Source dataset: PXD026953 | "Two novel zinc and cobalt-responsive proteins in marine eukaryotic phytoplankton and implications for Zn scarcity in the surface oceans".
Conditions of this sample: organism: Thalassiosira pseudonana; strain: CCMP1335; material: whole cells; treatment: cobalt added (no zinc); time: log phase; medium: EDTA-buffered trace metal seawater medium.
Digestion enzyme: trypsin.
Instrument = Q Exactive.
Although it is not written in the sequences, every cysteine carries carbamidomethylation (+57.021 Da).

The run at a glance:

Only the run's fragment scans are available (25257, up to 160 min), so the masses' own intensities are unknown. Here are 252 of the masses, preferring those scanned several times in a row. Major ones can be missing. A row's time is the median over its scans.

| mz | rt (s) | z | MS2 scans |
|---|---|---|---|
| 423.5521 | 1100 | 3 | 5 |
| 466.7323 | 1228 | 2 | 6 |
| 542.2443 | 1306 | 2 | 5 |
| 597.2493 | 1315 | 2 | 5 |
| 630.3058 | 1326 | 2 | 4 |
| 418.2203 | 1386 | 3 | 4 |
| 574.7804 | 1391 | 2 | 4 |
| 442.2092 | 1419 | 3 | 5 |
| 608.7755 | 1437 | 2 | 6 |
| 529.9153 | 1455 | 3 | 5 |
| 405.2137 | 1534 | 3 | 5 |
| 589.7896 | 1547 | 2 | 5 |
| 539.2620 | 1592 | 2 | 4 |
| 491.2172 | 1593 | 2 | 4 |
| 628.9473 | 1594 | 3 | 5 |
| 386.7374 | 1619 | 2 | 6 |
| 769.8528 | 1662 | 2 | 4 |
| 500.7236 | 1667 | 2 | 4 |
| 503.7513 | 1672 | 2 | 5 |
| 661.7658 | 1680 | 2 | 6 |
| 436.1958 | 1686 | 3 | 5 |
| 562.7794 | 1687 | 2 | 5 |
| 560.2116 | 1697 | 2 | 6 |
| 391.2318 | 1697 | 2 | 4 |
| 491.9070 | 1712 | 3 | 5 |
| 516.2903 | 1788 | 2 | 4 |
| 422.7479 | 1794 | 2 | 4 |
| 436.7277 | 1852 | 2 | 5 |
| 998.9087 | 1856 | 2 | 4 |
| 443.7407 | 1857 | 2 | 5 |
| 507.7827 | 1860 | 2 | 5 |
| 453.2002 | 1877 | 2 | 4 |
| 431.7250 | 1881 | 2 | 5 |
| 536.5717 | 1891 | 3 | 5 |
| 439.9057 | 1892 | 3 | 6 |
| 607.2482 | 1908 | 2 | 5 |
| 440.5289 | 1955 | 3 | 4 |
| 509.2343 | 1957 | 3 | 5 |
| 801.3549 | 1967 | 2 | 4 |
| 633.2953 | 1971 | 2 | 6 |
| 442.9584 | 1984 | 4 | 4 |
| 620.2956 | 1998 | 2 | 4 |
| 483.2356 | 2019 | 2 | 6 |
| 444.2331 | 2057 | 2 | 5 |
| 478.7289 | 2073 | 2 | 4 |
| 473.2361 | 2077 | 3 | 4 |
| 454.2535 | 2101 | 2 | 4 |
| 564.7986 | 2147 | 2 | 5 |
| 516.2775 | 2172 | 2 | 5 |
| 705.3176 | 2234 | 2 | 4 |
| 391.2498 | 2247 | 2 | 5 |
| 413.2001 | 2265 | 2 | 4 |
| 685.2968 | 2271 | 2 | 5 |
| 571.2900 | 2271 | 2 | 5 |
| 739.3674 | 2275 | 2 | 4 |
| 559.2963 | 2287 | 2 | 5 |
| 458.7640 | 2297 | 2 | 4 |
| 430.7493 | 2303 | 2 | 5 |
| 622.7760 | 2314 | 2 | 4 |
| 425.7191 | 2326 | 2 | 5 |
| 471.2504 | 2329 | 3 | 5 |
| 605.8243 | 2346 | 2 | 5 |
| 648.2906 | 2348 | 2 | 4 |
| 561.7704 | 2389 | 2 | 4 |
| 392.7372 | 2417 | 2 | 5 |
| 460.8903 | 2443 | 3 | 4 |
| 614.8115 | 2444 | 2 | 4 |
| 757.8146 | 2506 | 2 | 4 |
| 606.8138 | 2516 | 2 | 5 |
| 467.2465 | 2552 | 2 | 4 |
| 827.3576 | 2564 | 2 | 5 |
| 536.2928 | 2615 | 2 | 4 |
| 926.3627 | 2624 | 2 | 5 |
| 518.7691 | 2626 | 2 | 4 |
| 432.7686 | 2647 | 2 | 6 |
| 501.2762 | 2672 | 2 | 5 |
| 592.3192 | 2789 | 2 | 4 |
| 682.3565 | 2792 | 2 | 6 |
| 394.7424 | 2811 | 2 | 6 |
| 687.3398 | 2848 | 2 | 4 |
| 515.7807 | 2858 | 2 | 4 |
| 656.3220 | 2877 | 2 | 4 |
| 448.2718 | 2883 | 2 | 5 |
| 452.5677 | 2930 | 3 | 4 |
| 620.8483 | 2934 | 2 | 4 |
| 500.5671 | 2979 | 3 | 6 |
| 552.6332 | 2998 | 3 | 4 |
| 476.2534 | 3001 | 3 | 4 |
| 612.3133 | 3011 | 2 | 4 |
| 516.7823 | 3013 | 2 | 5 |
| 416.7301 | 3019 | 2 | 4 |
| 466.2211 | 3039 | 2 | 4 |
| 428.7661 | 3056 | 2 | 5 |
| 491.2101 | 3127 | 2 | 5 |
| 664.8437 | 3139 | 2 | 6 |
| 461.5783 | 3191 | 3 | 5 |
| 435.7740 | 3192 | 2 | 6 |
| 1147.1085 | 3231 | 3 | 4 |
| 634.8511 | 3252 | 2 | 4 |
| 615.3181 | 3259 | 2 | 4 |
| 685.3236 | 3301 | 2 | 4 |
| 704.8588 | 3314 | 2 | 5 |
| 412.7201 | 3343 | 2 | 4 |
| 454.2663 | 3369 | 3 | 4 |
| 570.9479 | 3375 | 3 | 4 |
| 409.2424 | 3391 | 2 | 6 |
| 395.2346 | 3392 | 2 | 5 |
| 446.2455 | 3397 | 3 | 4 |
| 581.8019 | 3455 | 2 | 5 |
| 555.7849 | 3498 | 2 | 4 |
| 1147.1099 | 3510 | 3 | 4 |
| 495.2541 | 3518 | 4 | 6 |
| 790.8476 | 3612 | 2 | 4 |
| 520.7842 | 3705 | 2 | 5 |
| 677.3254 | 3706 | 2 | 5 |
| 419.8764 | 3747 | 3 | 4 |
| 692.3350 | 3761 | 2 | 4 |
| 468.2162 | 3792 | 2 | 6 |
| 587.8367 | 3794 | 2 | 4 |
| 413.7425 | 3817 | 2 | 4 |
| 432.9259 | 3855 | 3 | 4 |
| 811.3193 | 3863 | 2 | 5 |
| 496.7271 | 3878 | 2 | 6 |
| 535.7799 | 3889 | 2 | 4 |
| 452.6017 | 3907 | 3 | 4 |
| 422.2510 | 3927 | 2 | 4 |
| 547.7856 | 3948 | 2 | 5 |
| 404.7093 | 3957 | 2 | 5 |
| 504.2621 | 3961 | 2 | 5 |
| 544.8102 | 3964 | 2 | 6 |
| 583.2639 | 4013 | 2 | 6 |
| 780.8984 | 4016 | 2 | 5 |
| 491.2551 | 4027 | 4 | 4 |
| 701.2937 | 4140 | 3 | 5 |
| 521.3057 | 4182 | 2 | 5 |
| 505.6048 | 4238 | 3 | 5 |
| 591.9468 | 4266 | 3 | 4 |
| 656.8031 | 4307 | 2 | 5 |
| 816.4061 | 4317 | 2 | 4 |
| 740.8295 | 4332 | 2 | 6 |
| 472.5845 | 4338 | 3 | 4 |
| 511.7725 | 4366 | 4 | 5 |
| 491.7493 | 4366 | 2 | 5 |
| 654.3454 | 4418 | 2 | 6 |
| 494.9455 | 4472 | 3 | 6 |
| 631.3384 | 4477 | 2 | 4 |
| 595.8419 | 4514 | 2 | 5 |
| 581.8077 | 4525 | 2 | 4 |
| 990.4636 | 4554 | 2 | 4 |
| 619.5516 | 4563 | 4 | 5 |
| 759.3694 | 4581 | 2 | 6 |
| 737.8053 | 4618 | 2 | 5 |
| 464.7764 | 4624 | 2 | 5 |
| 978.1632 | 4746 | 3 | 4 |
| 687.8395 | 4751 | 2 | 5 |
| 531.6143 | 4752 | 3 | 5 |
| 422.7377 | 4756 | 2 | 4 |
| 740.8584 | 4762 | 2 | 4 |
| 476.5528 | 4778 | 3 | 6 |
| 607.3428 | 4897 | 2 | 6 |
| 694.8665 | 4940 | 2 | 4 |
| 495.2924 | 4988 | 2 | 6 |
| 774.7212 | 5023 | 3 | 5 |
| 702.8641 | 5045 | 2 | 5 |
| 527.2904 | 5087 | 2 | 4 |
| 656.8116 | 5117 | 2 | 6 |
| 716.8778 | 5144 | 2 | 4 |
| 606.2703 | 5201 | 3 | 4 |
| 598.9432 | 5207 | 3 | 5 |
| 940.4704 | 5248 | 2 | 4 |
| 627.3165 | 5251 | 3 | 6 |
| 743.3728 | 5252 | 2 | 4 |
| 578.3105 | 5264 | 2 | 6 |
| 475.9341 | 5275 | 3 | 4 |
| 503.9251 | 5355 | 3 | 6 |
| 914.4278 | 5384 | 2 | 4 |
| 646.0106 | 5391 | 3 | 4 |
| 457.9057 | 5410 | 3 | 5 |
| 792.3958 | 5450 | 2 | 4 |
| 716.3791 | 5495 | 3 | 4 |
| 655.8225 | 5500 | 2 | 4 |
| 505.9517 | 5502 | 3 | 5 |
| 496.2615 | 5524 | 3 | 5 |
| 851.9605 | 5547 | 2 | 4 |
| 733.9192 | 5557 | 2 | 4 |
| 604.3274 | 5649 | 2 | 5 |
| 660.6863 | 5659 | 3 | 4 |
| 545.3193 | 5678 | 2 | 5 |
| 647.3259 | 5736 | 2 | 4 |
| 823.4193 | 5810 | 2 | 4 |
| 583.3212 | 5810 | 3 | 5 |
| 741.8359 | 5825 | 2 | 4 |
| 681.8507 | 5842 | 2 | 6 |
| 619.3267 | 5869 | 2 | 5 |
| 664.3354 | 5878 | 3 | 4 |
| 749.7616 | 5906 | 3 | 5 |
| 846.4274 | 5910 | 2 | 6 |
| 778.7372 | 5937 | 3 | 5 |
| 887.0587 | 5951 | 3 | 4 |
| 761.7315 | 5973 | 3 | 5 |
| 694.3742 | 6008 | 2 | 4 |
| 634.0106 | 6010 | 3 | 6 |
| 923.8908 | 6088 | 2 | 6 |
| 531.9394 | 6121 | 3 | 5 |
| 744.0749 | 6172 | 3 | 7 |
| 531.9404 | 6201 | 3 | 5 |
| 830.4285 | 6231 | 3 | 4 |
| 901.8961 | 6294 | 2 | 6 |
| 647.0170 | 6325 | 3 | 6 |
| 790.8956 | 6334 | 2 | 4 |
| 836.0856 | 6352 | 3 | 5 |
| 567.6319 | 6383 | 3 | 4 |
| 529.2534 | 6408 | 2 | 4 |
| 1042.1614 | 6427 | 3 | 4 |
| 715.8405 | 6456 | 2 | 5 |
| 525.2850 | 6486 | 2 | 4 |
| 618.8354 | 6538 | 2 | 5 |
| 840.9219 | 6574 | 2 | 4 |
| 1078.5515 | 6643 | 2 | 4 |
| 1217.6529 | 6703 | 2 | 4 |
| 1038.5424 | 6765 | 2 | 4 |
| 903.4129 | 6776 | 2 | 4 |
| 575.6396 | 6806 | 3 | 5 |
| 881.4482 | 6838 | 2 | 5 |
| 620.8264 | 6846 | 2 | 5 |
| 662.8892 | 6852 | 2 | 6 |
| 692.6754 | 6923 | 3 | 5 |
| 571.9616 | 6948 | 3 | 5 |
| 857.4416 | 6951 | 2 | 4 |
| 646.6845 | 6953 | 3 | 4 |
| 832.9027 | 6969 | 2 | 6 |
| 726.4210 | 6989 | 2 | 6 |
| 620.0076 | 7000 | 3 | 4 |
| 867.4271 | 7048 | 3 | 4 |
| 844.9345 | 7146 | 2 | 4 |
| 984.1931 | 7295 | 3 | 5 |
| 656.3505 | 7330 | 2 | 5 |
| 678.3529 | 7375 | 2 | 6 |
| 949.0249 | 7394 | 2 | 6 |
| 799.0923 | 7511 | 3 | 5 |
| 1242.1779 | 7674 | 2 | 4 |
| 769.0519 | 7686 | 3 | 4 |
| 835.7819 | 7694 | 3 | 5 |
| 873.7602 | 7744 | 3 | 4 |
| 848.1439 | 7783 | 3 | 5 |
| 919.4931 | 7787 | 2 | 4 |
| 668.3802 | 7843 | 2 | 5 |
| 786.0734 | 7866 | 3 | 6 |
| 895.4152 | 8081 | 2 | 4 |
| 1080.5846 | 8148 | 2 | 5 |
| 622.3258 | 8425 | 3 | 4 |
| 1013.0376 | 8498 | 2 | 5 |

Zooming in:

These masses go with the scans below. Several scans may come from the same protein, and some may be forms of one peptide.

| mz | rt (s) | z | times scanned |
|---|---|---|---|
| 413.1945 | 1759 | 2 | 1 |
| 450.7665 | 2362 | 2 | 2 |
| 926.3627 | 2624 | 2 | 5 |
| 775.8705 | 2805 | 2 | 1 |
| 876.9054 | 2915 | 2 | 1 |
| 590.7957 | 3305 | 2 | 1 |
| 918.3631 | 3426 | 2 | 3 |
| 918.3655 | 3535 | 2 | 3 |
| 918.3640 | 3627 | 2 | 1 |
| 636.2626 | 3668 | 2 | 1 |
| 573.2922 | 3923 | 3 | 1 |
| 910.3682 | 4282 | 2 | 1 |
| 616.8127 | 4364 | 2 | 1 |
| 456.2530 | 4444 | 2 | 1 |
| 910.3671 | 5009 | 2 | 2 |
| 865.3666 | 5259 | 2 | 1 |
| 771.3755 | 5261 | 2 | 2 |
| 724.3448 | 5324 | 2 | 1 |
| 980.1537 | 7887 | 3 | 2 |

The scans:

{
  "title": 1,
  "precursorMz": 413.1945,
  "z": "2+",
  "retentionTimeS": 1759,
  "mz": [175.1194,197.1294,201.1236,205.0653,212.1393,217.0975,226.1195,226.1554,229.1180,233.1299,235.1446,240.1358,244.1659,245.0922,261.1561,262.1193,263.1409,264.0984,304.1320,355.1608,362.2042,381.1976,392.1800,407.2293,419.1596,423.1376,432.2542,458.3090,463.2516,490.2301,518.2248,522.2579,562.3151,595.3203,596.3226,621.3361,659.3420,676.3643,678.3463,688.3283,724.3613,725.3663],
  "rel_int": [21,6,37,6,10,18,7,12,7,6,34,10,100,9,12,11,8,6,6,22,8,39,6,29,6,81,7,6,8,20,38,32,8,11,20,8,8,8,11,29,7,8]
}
Identified fragments:
244.17: y2
407.23: y3
522.26: y4
678.35: y6
205.07: b2
304.13: b3
419.16: b4
226.16: y2-H2O
240.14: b3-CH4SO
355.16: b4-CH4SO
518.22: b5-CH4SO
381.20: p-CH4SO^2+
Top hit: M(+15.99)GVDYPK
Chance of being right: 0.99
Runners-up: none in contention
Protein: V-type proton ATPase proteolipid subunit (atpC_2, B8BVC3, Thalassiosira pseudonana)
Another precursor seems to contribute: VEYAVSR, charge 2, m/z 412.22; its peaks: y1 175.12, b2 229.12, b3 392.18, y4 432.25, y5 595.32, y6 724.36

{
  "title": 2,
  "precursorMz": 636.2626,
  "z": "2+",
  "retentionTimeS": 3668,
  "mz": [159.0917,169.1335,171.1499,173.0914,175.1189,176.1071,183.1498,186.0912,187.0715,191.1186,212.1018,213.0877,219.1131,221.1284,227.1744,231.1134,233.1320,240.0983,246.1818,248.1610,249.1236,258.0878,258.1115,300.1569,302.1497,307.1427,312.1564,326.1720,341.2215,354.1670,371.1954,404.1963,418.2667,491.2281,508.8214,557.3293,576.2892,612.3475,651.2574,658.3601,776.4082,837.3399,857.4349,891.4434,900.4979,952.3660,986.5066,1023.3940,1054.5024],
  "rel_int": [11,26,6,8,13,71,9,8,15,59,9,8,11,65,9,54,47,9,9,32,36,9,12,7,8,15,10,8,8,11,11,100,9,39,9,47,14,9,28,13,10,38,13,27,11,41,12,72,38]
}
Identified fragments:
307.14: y2
404.20: y3
491.23: y4
651.26: y5
837.34: y6
952.37: y7
1023.39: y8
249.12: b2
231.11: b2-H2O
302.15: b3-H2O
221.13: a2
173.09: TA internal
187.07: AD internal
159.09: imm(W)
Top hit: FTADWCSPCK
Chance of being right: 0.99
Runners-up: none in contention
Protein: Thioredoxin domain-containing protein (THAPSDRAFT_29789, B8CB08, Thalassiosira pseudonana)

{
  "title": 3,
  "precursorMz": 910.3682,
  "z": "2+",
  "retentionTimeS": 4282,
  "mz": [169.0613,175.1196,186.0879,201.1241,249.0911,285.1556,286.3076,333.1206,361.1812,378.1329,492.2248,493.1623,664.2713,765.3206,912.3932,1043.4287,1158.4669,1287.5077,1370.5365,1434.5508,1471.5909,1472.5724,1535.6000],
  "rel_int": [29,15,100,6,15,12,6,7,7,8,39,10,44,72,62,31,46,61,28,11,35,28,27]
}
Identified fragments:
175.12: y1
361.18: y3
492.22: y4
664.27: y6
765.32: y7
912.39: y8
1043.43: y9
1158.47: y10
1287.51: y11
1434.55: y12
1535.60: y13
186.09: b2
285.16: b3
1370.54: y12-CH4SO
1471.59: y13-CH4SO
169.06: b2-NH3
201.12: VT internal
249.09: TM(+15.99) internal
378.13: TM(+15.99)E internal
493.16: TM(+15.99)ED internal
Top hit: GQVTM(+15.99)EDMFTGDMADR
Chance of being right: 0.99
Runners-up: none in contention
Protein: Fucoxanthin chl a/c light-harvesting protein, lhcr type (Lhcr1, B8C8Q0, Thalassiosira pseudonana)

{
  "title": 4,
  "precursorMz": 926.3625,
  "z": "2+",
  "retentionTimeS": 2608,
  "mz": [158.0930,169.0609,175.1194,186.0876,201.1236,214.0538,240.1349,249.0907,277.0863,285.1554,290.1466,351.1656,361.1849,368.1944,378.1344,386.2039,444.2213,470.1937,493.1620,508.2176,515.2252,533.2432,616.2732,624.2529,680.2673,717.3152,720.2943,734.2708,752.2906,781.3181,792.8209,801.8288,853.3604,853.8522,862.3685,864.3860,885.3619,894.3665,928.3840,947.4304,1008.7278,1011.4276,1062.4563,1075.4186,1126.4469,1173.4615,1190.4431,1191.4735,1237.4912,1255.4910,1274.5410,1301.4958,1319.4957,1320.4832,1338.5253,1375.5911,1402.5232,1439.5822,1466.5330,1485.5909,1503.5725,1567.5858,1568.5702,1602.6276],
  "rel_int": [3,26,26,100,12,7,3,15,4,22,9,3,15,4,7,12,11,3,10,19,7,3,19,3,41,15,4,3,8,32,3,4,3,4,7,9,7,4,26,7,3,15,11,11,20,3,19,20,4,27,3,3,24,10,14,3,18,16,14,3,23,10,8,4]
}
Compared with scan 3, the neutral mass is about 31.99 Da heavier. Shared peaks include that scan's b2, b3, y1 and y3. Shifted by that mass: scan 3's y9 to 1075.42, y10 to 1190.44, y11 to 1319.50, y12 to 1466.53, y13 to 1567.59.
Identified fragments:
175.12: y1
290.15: y2
361.18: y3
1075.42: y9
1190.44: y10
1319.50: y11
1466.53: y12
1567.59: y13
186.09: b2
285.16: b3
386.20: b4
533.24: b5
894.37: y8-H2O
1301.50: y11-H2O
1402.52: y12-CH4SO
1503.57: y13-CH4SO
169.06: b2-NH3
368.19: b4-H2O
515.23: b5-H2O
158.09: a2
378.13: TM(+15.99)E internal
493.16: TM(+15.99)ED internal
Top hit: GQVTM(+15.99)EDM(+31.99)FTGDMADR
Chance of being right: 0.70
Runners-up: GQVTM(+15.99)EDMFTGDM(+31.99)ADR (prob. 0.10); GQVTMEDM(+31.99)FTGDM(+15.99)ADR (prob. 0.05)
Localization is not certain.
Protein: Fucoxanthin chl a/c light-harvesting protein, lhcr type (Lhcr1, B8C8Q0, Thalassiosira pseudonana)

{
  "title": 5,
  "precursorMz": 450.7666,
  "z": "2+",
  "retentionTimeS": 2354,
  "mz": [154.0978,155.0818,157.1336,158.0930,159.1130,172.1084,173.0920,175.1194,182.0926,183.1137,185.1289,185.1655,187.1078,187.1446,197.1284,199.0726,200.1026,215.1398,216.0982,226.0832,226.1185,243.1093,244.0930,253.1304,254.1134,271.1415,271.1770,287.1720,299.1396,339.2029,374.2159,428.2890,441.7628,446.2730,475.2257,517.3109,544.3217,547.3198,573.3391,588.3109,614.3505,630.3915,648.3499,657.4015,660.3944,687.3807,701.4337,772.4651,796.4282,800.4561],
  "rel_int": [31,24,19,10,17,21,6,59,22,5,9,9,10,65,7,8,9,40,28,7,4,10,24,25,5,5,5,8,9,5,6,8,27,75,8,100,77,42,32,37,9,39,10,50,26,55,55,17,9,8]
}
Identified fragments:
175.12: y1
446.27: y4
517.31: y5
630.39: y6
701.43: y7
772.47: y8
200.10: b2
271.14: b3
158.09: y1-NH3
271.18: y2-NH3
182.09: b2-H2O
253.13: b3-H2O
254.11: b3-NH3
172.11: a2
441.76: p-H2O^2+
Top hit: QAALAGTIR
Chance of being right: 0.99
Runners-up: none in contention
Protein: Uncharacterized protein (THAPSDRAFT_25713, B8CFH5, Thalassiosira pseudonana)

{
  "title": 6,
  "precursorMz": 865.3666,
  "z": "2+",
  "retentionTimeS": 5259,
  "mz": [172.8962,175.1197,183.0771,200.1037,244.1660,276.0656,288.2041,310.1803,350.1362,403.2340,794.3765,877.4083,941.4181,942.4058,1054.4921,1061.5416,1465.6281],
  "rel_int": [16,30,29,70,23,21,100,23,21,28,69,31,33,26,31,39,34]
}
Identified fragments:
175.12: y1
288.20: y2
403.23: y3
794.38: y6
1054.49: y8
200.10: b2
877.41: y7-CH4SO
1465.63: y12-CH4SO
183.08: b2-NH3
276.07: CD internal
Top hit: AQCDEALM(+15.99)EFDDLR via the M+1 peak
Chance of being right: 0.99
Runners-up: none in contention
Protein: NADH dehydrogenase [ubiquinone] flavoprotein 1, mitochondrial (THAPSDRAFT_29850, B8CBG7, Thalassiosira pseudonana)

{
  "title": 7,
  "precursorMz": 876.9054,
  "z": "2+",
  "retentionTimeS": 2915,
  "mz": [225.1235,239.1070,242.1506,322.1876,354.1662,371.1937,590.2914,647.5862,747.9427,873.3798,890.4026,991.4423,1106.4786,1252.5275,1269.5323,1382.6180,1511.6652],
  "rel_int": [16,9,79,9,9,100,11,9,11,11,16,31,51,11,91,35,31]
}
Identified fragments:
590.29: y5
890.40: y8
991.44: y9
1106.48: y10
1269.53: y11
1382.62: y12
1511.67: y13
242.15: b2
371.19: b3
873.38: y8-NH3
1252.53: y11-NH3
225.12: b2-NH3
354.17: b3-NH3
Top hit: LQEIYDTGNEEAQSR
Chance of being right: 0.99
Runners-up: none in contention
Protein: Protein kinase domain-containing protein (THAPSDRAFT_20696, B8BQ48, Thalassiosira pseudonana)

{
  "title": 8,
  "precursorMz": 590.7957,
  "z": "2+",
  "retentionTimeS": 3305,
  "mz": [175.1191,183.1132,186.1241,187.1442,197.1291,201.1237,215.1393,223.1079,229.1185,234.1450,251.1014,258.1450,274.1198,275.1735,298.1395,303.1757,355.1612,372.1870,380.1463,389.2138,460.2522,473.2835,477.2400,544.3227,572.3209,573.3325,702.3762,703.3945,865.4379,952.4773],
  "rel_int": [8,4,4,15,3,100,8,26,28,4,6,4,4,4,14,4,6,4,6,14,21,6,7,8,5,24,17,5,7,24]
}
Identified fragments:
275.17: y2
389.21: y3
460.25: y4
573.33: y5
702.38: y6
865.44: y7
952.48: y8
229.12: b2
258.15: y2-NH3
372.19: y3-NH3
298.14: b3-H2O
201.12: a2
223.11: SY-CO internal
251.10: SY internal
380.15: SYE internal
Top hit: DLSYEIANQK
Chance of being right: 0.99
Runners-up: none in contention
Protein: Small ribosomal subunit protein bS6c (rps6, A0T104, Thalassiosira pseudonana)

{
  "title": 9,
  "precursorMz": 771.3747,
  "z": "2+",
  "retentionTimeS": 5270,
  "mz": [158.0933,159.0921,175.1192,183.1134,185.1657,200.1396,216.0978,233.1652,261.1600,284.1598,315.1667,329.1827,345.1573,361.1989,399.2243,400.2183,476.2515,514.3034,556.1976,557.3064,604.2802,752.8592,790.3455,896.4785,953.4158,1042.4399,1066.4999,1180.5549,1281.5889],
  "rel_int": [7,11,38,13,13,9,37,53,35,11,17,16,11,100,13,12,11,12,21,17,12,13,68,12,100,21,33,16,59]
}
Identified fragments:
175.12: y1
361.20: y2
604.28: y4
790.35: y6
953.42: y7
1180.55: y9
1281.59: y10
261.16: b2
476.25: b4
158.09: y1-NH3
233.17: a2
216.10: TN internal
329.18: TNL internal
159.09: imm(W)
Top hit: IFTNLYGEQDWR
Chance of being right: 0.99
Runners-up: none in contention
Protein: NADH dehydrogenase [ubiquinone] flavoprotein 1, mitochondrial (THAPSDRAFT_29850, B8CBG7, Thalassiosira pseudonana)

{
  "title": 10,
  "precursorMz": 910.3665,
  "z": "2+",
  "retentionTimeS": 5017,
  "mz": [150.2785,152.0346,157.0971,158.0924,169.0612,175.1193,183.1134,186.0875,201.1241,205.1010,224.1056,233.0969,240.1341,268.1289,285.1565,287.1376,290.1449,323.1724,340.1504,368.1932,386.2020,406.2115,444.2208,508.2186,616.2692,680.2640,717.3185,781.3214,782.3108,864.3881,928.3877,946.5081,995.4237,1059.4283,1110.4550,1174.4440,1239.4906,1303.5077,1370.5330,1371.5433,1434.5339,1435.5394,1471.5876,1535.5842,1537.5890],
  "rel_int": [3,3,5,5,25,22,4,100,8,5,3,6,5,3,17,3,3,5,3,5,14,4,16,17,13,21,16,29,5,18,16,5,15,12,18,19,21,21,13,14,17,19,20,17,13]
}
Same precursor as scan 3, but 12 min later. A modification may sit on another residue here, which would move the fragments between the two sites. Shared peaks include scan 3's b2, b3, y1, y12 and y13.
Identified fragments:
175.12: y1
290.14: y2
508.22: y4
680.26: y6
781.32: y7
928.39: y8
1059.43: y9
1174.44: y10
1303.51: y11
1434.53: y12
1535.58: y13
186.09: b2
285.16: b3
386.20: b4
444.22: y4-CH4SO
616.27: y6-CH4SO
717.32: y7-CH4SO
864.39: y8-CH4SO
995.42: y9-CH4SO
1110.46: y10-CH4SO
1239.49: y11-CH4SO
1370.53: y12-CH4SO
1471.59: y13-CH4SO
169.06: b2-NH3
268.13: b3-NH3
368.19: b4-H2O
158.09: a2
183.11: VT-H2O internal
201.12: VT internal
205.10: TM-CO internal
233.10: TM internal
1371.54: y12-CH4SO iso1
1435.54: y12 iso1
Top hit: GQVTMEDMFTGDM(+15.99)ADR
Chance of being right: 0.99
Runners-up: none in contention
Protein: Fucoxanthin chl a/c light-harvesting protein, lhcr type (Lhcr1, B8C8Q0, Thalassiosira pseudonana)

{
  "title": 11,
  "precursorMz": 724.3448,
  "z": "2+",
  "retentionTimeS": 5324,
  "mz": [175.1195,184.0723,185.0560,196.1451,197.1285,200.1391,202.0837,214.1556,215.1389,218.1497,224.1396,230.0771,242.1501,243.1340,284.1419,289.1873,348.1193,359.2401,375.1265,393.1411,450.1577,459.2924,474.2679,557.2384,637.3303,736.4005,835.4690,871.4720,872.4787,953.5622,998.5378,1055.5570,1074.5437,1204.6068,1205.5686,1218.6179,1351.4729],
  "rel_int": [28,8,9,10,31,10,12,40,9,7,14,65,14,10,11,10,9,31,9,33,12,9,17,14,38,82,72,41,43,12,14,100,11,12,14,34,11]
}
Identified fragments:
175.12: y1
359.24: y3
474.27: y4
637.33: y5
736.40: y6
835.47: y7
998.54: y8
1055.56: y9
1218.62: y10
230.08: b2
393.14: b3
450.16: b4
375.13: b3-H2O
202.08: a2
Top hit: NDYGYVVYDLAR
Chance of being right: 0.99
Runners-up: none in contention
Protein: Uncharacterized protein (THAPSDRAFT_25713, B8CFH5, Thalassiosira pseudonana)

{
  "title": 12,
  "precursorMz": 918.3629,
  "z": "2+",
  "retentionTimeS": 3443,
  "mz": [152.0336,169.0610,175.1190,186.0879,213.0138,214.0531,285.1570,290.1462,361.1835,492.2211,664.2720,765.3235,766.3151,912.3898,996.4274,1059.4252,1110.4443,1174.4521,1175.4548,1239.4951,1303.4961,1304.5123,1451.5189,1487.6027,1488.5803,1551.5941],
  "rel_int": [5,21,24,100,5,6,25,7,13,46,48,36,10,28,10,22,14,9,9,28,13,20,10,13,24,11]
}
Compared with scan 3, the neutral mass is about 15.99 Da heavier. Shared peaks include scan 3's b2, b3, y1, y3, y4, y6, y7 and y8. Moved by the same mass: scan 3's y9 to 1059.43, y10 to 1174.45, y11 to 1303.50.
Identified fragments:
175.12: y1
290.15: y2
361.18: y3
492.22: y4
664.27: y6
765.32: y7
912.39: y8
1059.43: y9
1174.45: y10
1303.50: y11
186.09: b2
285.16: b3
1239.50: y11-CH4SO
169.06: b2-NH3
1175.45: y10 iso1
Top hit: GQVTM(+15.99)EDM(+15.99)FTGDMADR
Chance of being right: 0.99
Runners-up: none in contention
Protein: Fucoxanthin chl a/c light-harvesting protein, lhcr type (Lhcr1, B8C8Q0, Thalassiosira pseudonana)

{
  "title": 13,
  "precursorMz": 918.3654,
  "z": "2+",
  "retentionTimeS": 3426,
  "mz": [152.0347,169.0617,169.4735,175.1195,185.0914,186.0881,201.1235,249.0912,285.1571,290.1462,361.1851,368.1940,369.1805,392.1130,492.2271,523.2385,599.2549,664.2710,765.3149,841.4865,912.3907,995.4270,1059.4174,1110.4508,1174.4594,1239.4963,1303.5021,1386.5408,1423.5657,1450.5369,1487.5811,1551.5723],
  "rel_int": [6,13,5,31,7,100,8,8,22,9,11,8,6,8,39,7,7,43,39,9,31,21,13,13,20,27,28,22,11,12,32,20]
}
Same precursor as scan 12 and at about the same time. The peaks in common include that scan's y3, y4, y6, y7, y8, y9, y10 and y11.
Identified fragments:
175.12: y1
290.15: y2
361.19: y3
492.23: y4
664.27: y6
765.31: y7
912.39: y8
1059.42: y9
1174.46: y10
1303.50: y11
1450.54: y12
1551.57: y13
186.09: b2
285.16: b3
995.43: y9-CH4SO
1110.45: y10-CH4SO
1239.50: y11-CH4SO
1386.54: y12-CH4SO
1487.58: y13-CH4SO
169.06: b2-NH3
368.19: b4-H2O
369.18: b4-NH3
201.12: VT internal
249.09: TM(+15.99) internal
392.11: M(+15.99)ED internal
Top hit: GQVTM(+15.99)EDM(+15.99)FTGDMADR
Chance of being right: 0.99
Runners-up: none in contention
Protein: Fucoxanthin chl a/c light-harvesting protein, lhcr type (Lhcr1, B8C8Q0, Thalassiosira pseudonana)

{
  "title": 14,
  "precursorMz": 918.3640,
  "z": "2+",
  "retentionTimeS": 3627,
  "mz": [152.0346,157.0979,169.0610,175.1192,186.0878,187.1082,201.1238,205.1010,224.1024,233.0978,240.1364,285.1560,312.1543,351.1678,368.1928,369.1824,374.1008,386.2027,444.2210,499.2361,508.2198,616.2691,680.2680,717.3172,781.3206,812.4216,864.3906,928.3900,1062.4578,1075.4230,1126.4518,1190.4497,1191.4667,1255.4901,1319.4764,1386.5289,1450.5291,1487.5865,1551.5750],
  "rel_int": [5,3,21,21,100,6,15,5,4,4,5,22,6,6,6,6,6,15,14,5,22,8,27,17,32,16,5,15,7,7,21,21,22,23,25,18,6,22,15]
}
Same precursor as scan 12, but 3 min later. A modification may sit on another residue here, which would move the fragments between the two sites. Recurring here: scan 12's b2, b3 and y1.
Identified fragments:
175.12: y1
508.22: y4
680.27: y6
781.32: y7
928.39: y8
1075.42: y9
1190.45: y10
1319.48: y11
1450.53: y12
1551.58: y13
186.09: b2
285.16: b3
386.20: b4
444.22: y4-CH4SO
616.27: y6-CH4SO
717.32: y7-CH4SO
864.39: y8-CH4SO
1126.45: y10-CH4SO
1255.49: y11-CH4SO
1386.53: y12-CH4SO
1487.59: y13-CH4SO
169.06: b2-NH3
368.19: b4-H2O
369.18: b4-NH3
499.24: b5-H2O
201.12: VT internal
205.10: TM-CO internal
233.10: TM internal
Top hit: GQVTMEDM(+15.99)FTGDM(+15.99)ADR
Chance of being right: 0.99
Runners-up: none in contention
Protein: Fucoxanthin chl a/c light-harvesting protein, lhcr type (Lhcr1, B8C8Q0, Thalassiosira pseudonana)

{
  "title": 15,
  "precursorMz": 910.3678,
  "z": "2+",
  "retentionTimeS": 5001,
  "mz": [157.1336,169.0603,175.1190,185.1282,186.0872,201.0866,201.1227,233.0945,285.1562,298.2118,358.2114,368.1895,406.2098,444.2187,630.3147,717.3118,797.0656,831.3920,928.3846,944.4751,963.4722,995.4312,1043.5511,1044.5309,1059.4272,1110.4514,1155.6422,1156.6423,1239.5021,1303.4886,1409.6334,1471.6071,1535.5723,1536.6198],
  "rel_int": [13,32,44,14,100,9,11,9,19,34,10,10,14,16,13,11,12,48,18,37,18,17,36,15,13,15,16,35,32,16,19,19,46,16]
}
The same precursor as scan 3, but 12 min later. A modification may sit on another residue here, which would move the fragments between the two sites. The peaks in common include that scan's b2, b3, y1 and y13.
Identified fragments:
175.12: y1
928.38: y8
1059.43: y9
1303.49: y11
1535.57: y13
186.09: b2
285.16: b3
444.22: y4-CH4SO
717.31: y7-CH4SO
995.43: y9-CH4SO
1110.45: y10-CH4SO
1239.50: y11-CH4SO
169.06: b2-NH3
368.19: b4-H2O
Top hit: GQVTMEDMFTGDM(+15.99)ADR
Chance of being right: 0.85
Runners-up: none in contention
Protein: Fucoxanthin chl a/c light-harvesting protein, lhcr type (Lhcr1, B8C8Q0, Thalassiosira pseudonana)

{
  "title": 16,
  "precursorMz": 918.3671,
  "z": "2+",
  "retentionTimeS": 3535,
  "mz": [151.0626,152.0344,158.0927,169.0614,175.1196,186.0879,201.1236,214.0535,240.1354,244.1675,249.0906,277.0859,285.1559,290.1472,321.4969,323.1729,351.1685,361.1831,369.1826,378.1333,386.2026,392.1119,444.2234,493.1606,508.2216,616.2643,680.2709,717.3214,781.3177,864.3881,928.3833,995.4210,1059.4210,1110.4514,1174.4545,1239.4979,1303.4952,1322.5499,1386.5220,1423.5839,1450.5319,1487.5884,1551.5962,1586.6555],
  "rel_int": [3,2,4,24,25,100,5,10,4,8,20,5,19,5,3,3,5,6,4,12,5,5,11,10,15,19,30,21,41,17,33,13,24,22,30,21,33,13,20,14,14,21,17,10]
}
The same precursor as scan 13, but 2 min later. A modification may sit on another residue here, which would move the fragments between the two sites. Recurring here: that scan's y1, y2, y3, y9, y10, y11, y12 and y13.
Identified fragments:
175.12: y1
290.15: y2
361.18: y3
508.22: y4
680.27: y6
781.32: y7
928.38: y8
1059.42: y9
1174.45: y10
1303.50: y11
1450.53: y12
1551.60: y13
186.09: b2
285.16: b3
386.20: b4
444.22: y4-CH4SO
717.32: y7-CH4SO
864.39: y8-CH4SO
1110.45: y10-CH4SO
1239.50: y11-CH4SO
1487.59: y13-CH4SO
1586.66: y14-CH4SO
169.06: b2-NH3
369.18: b4-NH3
158.09: a2
201.12: VT internal
249.09: TM(+15.99) internal
277.09: M(+15.99)E internal
378.13: TM(+15.99)E internal
392.11: M(+15.99)ED internal
493.16: TM(+15.99)ED internal
Top hit: GQVTM(+15.99)EDMFTGDM(+15.99)ADR
Chance of being right: 0.99
Runners-up: none in contention
Protein: Fucoxanthin chl a/c light-harvesting protein, lhcr type (Lhcr1, B8C8Q0, Thalassiosira pseudonana)

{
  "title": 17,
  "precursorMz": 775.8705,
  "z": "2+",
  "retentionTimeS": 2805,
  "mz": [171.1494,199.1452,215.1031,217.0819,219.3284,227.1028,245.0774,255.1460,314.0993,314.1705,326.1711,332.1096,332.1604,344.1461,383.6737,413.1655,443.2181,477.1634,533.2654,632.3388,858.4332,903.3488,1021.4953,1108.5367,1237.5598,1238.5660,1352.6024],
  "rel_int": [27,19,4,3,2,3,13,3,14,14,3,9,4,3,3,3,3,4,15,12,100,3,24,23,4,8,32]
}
Identified fragments:
533.27: y5
632.34: y6
858.43: y8
1021.50: y9
1108.54: y10
1237.56: y11
1352.60: y12
199.15: b2
314.17: b3
443.22: b4
255.15: y2-NH3
171.15: a2
215.10: VD internal
217.08: ES internal
227.10: PE internal
245.08: DE internal
314.10: DES-H2O internal
326.17: PEV internal
332.11: DES internal
344.15: VDE internal
Top hit: VVDESYPEVSSSPR
Chance of being right: 0.99
Runners-up: none in contention
Protein: Uncharacterized protein (THAPSDRAFT_25713, B8CFH5, Thalassiosira pseudonana)

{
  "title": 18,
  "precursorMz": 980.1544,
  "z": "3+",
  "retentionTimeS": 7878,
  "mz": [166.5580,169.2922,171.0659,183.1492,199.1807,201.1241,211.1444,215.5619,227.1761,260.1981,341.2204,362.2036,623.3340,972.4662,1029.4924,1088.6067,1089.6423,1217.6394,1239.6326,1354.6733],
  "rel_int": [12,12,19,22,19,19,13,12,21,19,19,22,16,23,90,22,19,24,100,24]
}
Identified fragments:
260.20: y2
972.47: y8
1029.49: y9
1239.63: y11
227.18: b2
341.22: b3
199.18: a2
183.15: PL-CO internal
211.14: PL internal
Top hit: LINPANTDGLIGSNGFDPLGFSDTFDIK
Chance of being right: 0.90
Runners-up: none in contention
Protein: Fucoxanthin chl a/c light-harvesting protein, lhcr type (Lhcr1, B8C8Q0, Thalassiosira pseudonana)

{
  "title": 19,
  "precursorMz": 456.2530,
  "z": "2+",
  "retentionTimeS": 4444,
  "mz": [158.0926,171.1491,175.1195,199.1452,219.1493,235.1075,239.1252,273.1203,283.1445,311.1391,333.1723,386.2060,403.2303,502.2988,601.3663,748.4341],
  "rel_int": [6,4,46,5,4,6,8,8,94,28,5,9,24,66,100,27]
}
Identified fragments:
175.12: y1
403.23: y3
502.30: y4
601.37: y5
748.43: y6
311.14: b2
158.09: y1-NH3
273.12: y2-NH3
386.21: y3-NH3
283.14: a2
171.15: VV-CO internal
199.15: VV internal
Top hit: YFVVLDR
Chance of being right: 0.99
Runners-up: none in contention
Protein: Protein kinase domain-containing protein (THAPSDRAFT_20696, B8BQ48, Thalassiosira pseudonana)

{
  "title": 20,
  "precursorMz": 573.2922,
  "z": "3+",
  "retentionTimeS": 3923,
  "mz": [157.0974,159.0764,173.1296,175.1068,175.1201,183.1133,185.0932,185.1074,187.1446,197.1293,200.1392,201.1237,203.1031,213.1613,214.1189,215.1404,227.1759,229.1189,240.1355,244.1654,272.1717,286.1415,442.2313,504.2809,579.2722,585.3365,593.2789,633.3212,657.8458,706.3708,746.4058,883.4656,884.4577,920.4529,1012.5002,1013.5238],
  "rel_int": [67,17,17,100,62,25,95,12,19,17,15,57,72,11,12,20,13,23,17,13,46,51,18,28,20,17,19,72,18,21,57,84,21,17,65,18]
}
Identified fragments:
175.12: y1
504.28: y4
633.32: y5
746.41: y6
883.47: y7
442.23: y7^2+
1012.50: y8
203.10: b2
706.37: b7
185.09: b2-H2O
286.14: b3-H2O
175.11: a2
173.13: TV-CO internal
183.11: TV-H2O internal
201.12: TV internal
229.12: VE internal
Top hit: TTTTTTVEHIESLER
Chance of being right: 0.99
Runners-up: none in contention
Protein: Thioredoxin domain-containing protein (THAPSDRAFT_29789, B8CB08, Thalassiosira pseudonana)

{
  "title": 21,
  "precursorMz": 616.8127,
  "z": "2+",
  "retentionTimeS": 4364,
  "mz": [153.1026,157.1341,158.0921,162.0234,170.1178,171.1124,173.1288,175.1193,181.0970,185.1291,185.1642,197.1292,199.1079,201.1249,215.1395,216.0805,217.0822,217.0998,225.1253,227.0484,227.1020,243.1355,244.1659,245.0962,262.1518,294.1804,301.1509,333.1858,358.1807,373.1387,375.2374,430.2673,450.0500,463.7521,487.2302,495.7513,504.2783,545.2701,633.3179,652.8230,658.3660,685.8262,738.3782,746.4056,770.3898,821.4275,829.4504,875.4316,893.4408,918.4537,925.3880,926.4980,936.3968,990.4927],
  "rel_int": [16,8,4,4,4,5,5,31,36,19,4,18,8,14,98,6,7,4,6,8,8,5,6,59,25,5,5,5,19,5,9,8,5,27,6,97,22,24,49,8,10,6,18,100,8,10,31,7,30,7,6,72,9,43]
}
Identified fragments:
175.12: y1
262.15: y2
375.24: y3
504.28: y4
633.32: y5
746.41: y6
893.44: y7
990.49: y8
495.75: y8^2+
243.14: b2
158.09: y1-NH3
875.43: y7-H2O
926.50: y8-CH4SO
463.75: y8-CH4SO^2+
225.13: b2-H2O
215.14: a2
173.13: IS-CO internal
201.12: IS internal
217.10: PM(+15.99)-CO internal
245.10: PM(+15.99) internal
358.18: IPM(+15.99) internal
Top hit: EIPM(+15.99)LEEISR
Chance of being right: 0.99
Runners-up: none in contention
Protein: NADH dehydrogenase [ubiquinone] flavoprotein 1, mitochondrial (THAPSDRAFT_29850, B8CBG7, Thalassiosira pseudonana)

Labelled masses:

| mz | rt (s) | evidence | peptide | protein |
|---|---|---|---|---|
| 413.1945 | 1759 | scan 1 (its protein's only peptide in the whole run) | M(+15.99)GVDYPK | V-type proton ATPase proteolipid subunit (B8BVC3) (rests on one peptide) |
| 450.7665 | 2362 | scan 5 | QAALAGTIR | Uncharacterized protein (B8CFH5) |
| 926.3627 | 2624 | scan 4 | GQVTM(+15.99)EDM(+31.99)FTGDMADR (site uncertain) | Lhcr1 |
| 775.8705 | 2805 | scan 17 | VVDESYPEVSSSPR | Uncharacterized protein (B8CFH5) |
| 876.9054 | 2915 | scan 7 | LQEIYDTGNEEAQSR | Protein kinase domain-containing protein (B8BQ48) |
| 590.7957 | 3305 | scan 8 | DLSYEIANQK | rps6 |
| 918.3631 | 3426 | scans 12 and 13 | GQVTM(+15.99)EDM(+15.99)FTGDMADR | Lhcr1 |
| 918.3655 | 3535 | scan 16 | GQVTM(+15.99)EDMFTGDM(+15.99)ADR | Lhcr1 |
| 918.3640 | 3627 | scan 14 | GQVTMEDM(+15.99)FTGDM(+15.99)ADR | Lhcr1 |
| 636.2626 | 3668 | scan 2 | FTADWCSPCK | Thioredoxin domain-containing protein (B8CB08) |
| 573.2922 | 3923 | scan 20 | TTTTTTVEHIESLER | Thioredoxin domain-containing protein (B8CB08) |
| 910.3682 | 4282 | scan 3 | GQVTM(+15.99)EDMFTGDMADR | Lhcr1 |
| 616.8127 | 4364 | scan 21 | EIPM(+15.99)LEEISR | NADH dehydrogenase [ubiquinone] flavoprotein 1, mitochondrial (B8CBG7) |
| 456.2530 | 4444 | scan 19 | YFVVLDR | Protein kinase domain-containing protein (B8BQ48) |
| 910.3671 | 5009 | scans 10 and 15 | GQVTMEDMFTGDM(+15.99)ADR | Lhcr1 |
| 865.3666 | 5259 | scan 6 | AQCDEALM(+15.99)EFDDLR via the M+1 peak | NADH dehydrogenase [ubiquinone] flavoprotein 1, mitochondrial (B8CBG7) |
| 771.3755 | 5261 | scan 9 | IFTNLYGEQDWR | NADH dehydrogenase [ubiquinone] flavoprotein 1, mitochondrial (B8CBG7) |
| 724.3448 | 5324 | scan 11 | NDYGYVVYDLAR | Uncharacterized protein (B8CFH5) |
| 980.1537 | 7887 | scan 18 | LINPANTDGLIGSNGFDPLGFSDTFDIK | Lhcr1 |

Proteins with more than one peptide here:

- Scans 2 and 20: 2 peptides of Thioredoxin domain-containing protein (THAPSDRAFT_29789, B8CB08, Thalassiosira pseudonana). These scans cover residues 87-101 and 118-127 of its 202 residues.
- Scans 3, 4, 10, 12, 13, 14, 15, 16 and 18: 2 peptides of Fucoxanthin chl a/c light-harvesting protein, lhcr type (Lhcr1, B8C8Q0, Thalassiosira pseudonana). These scans cover residues 40-67 and 135-150 of its 204 residues.
- Scans 5, 11 and 17: 3 peptides of Uncharacterized protein (THAPSDRAFT_25713, B8CFH5, Thalassiosira pseudonana). These scans cover residues 131-142, 156-164 and 311-324 of its 329 residues.
- Scans 6, 9 and 21: 3 peptides of NADH dehydrogenase [ubiquinone] flavoprotein 1, mitochondrial (THAPSDRAFT_29850, B8CBG7, Thalassiosira pseudonana). These scans cover residues 50-61, 339-352 and 417-426 of its 499 residues.
- Scans 7 and 19: 2 peptides of Protein kinase domain-containing protein (THAPSDRAFT_20696, B8BQ48, Thalassiosira pseudonana). These scans cover residues 45-59 and 143-149 of its 388 residues.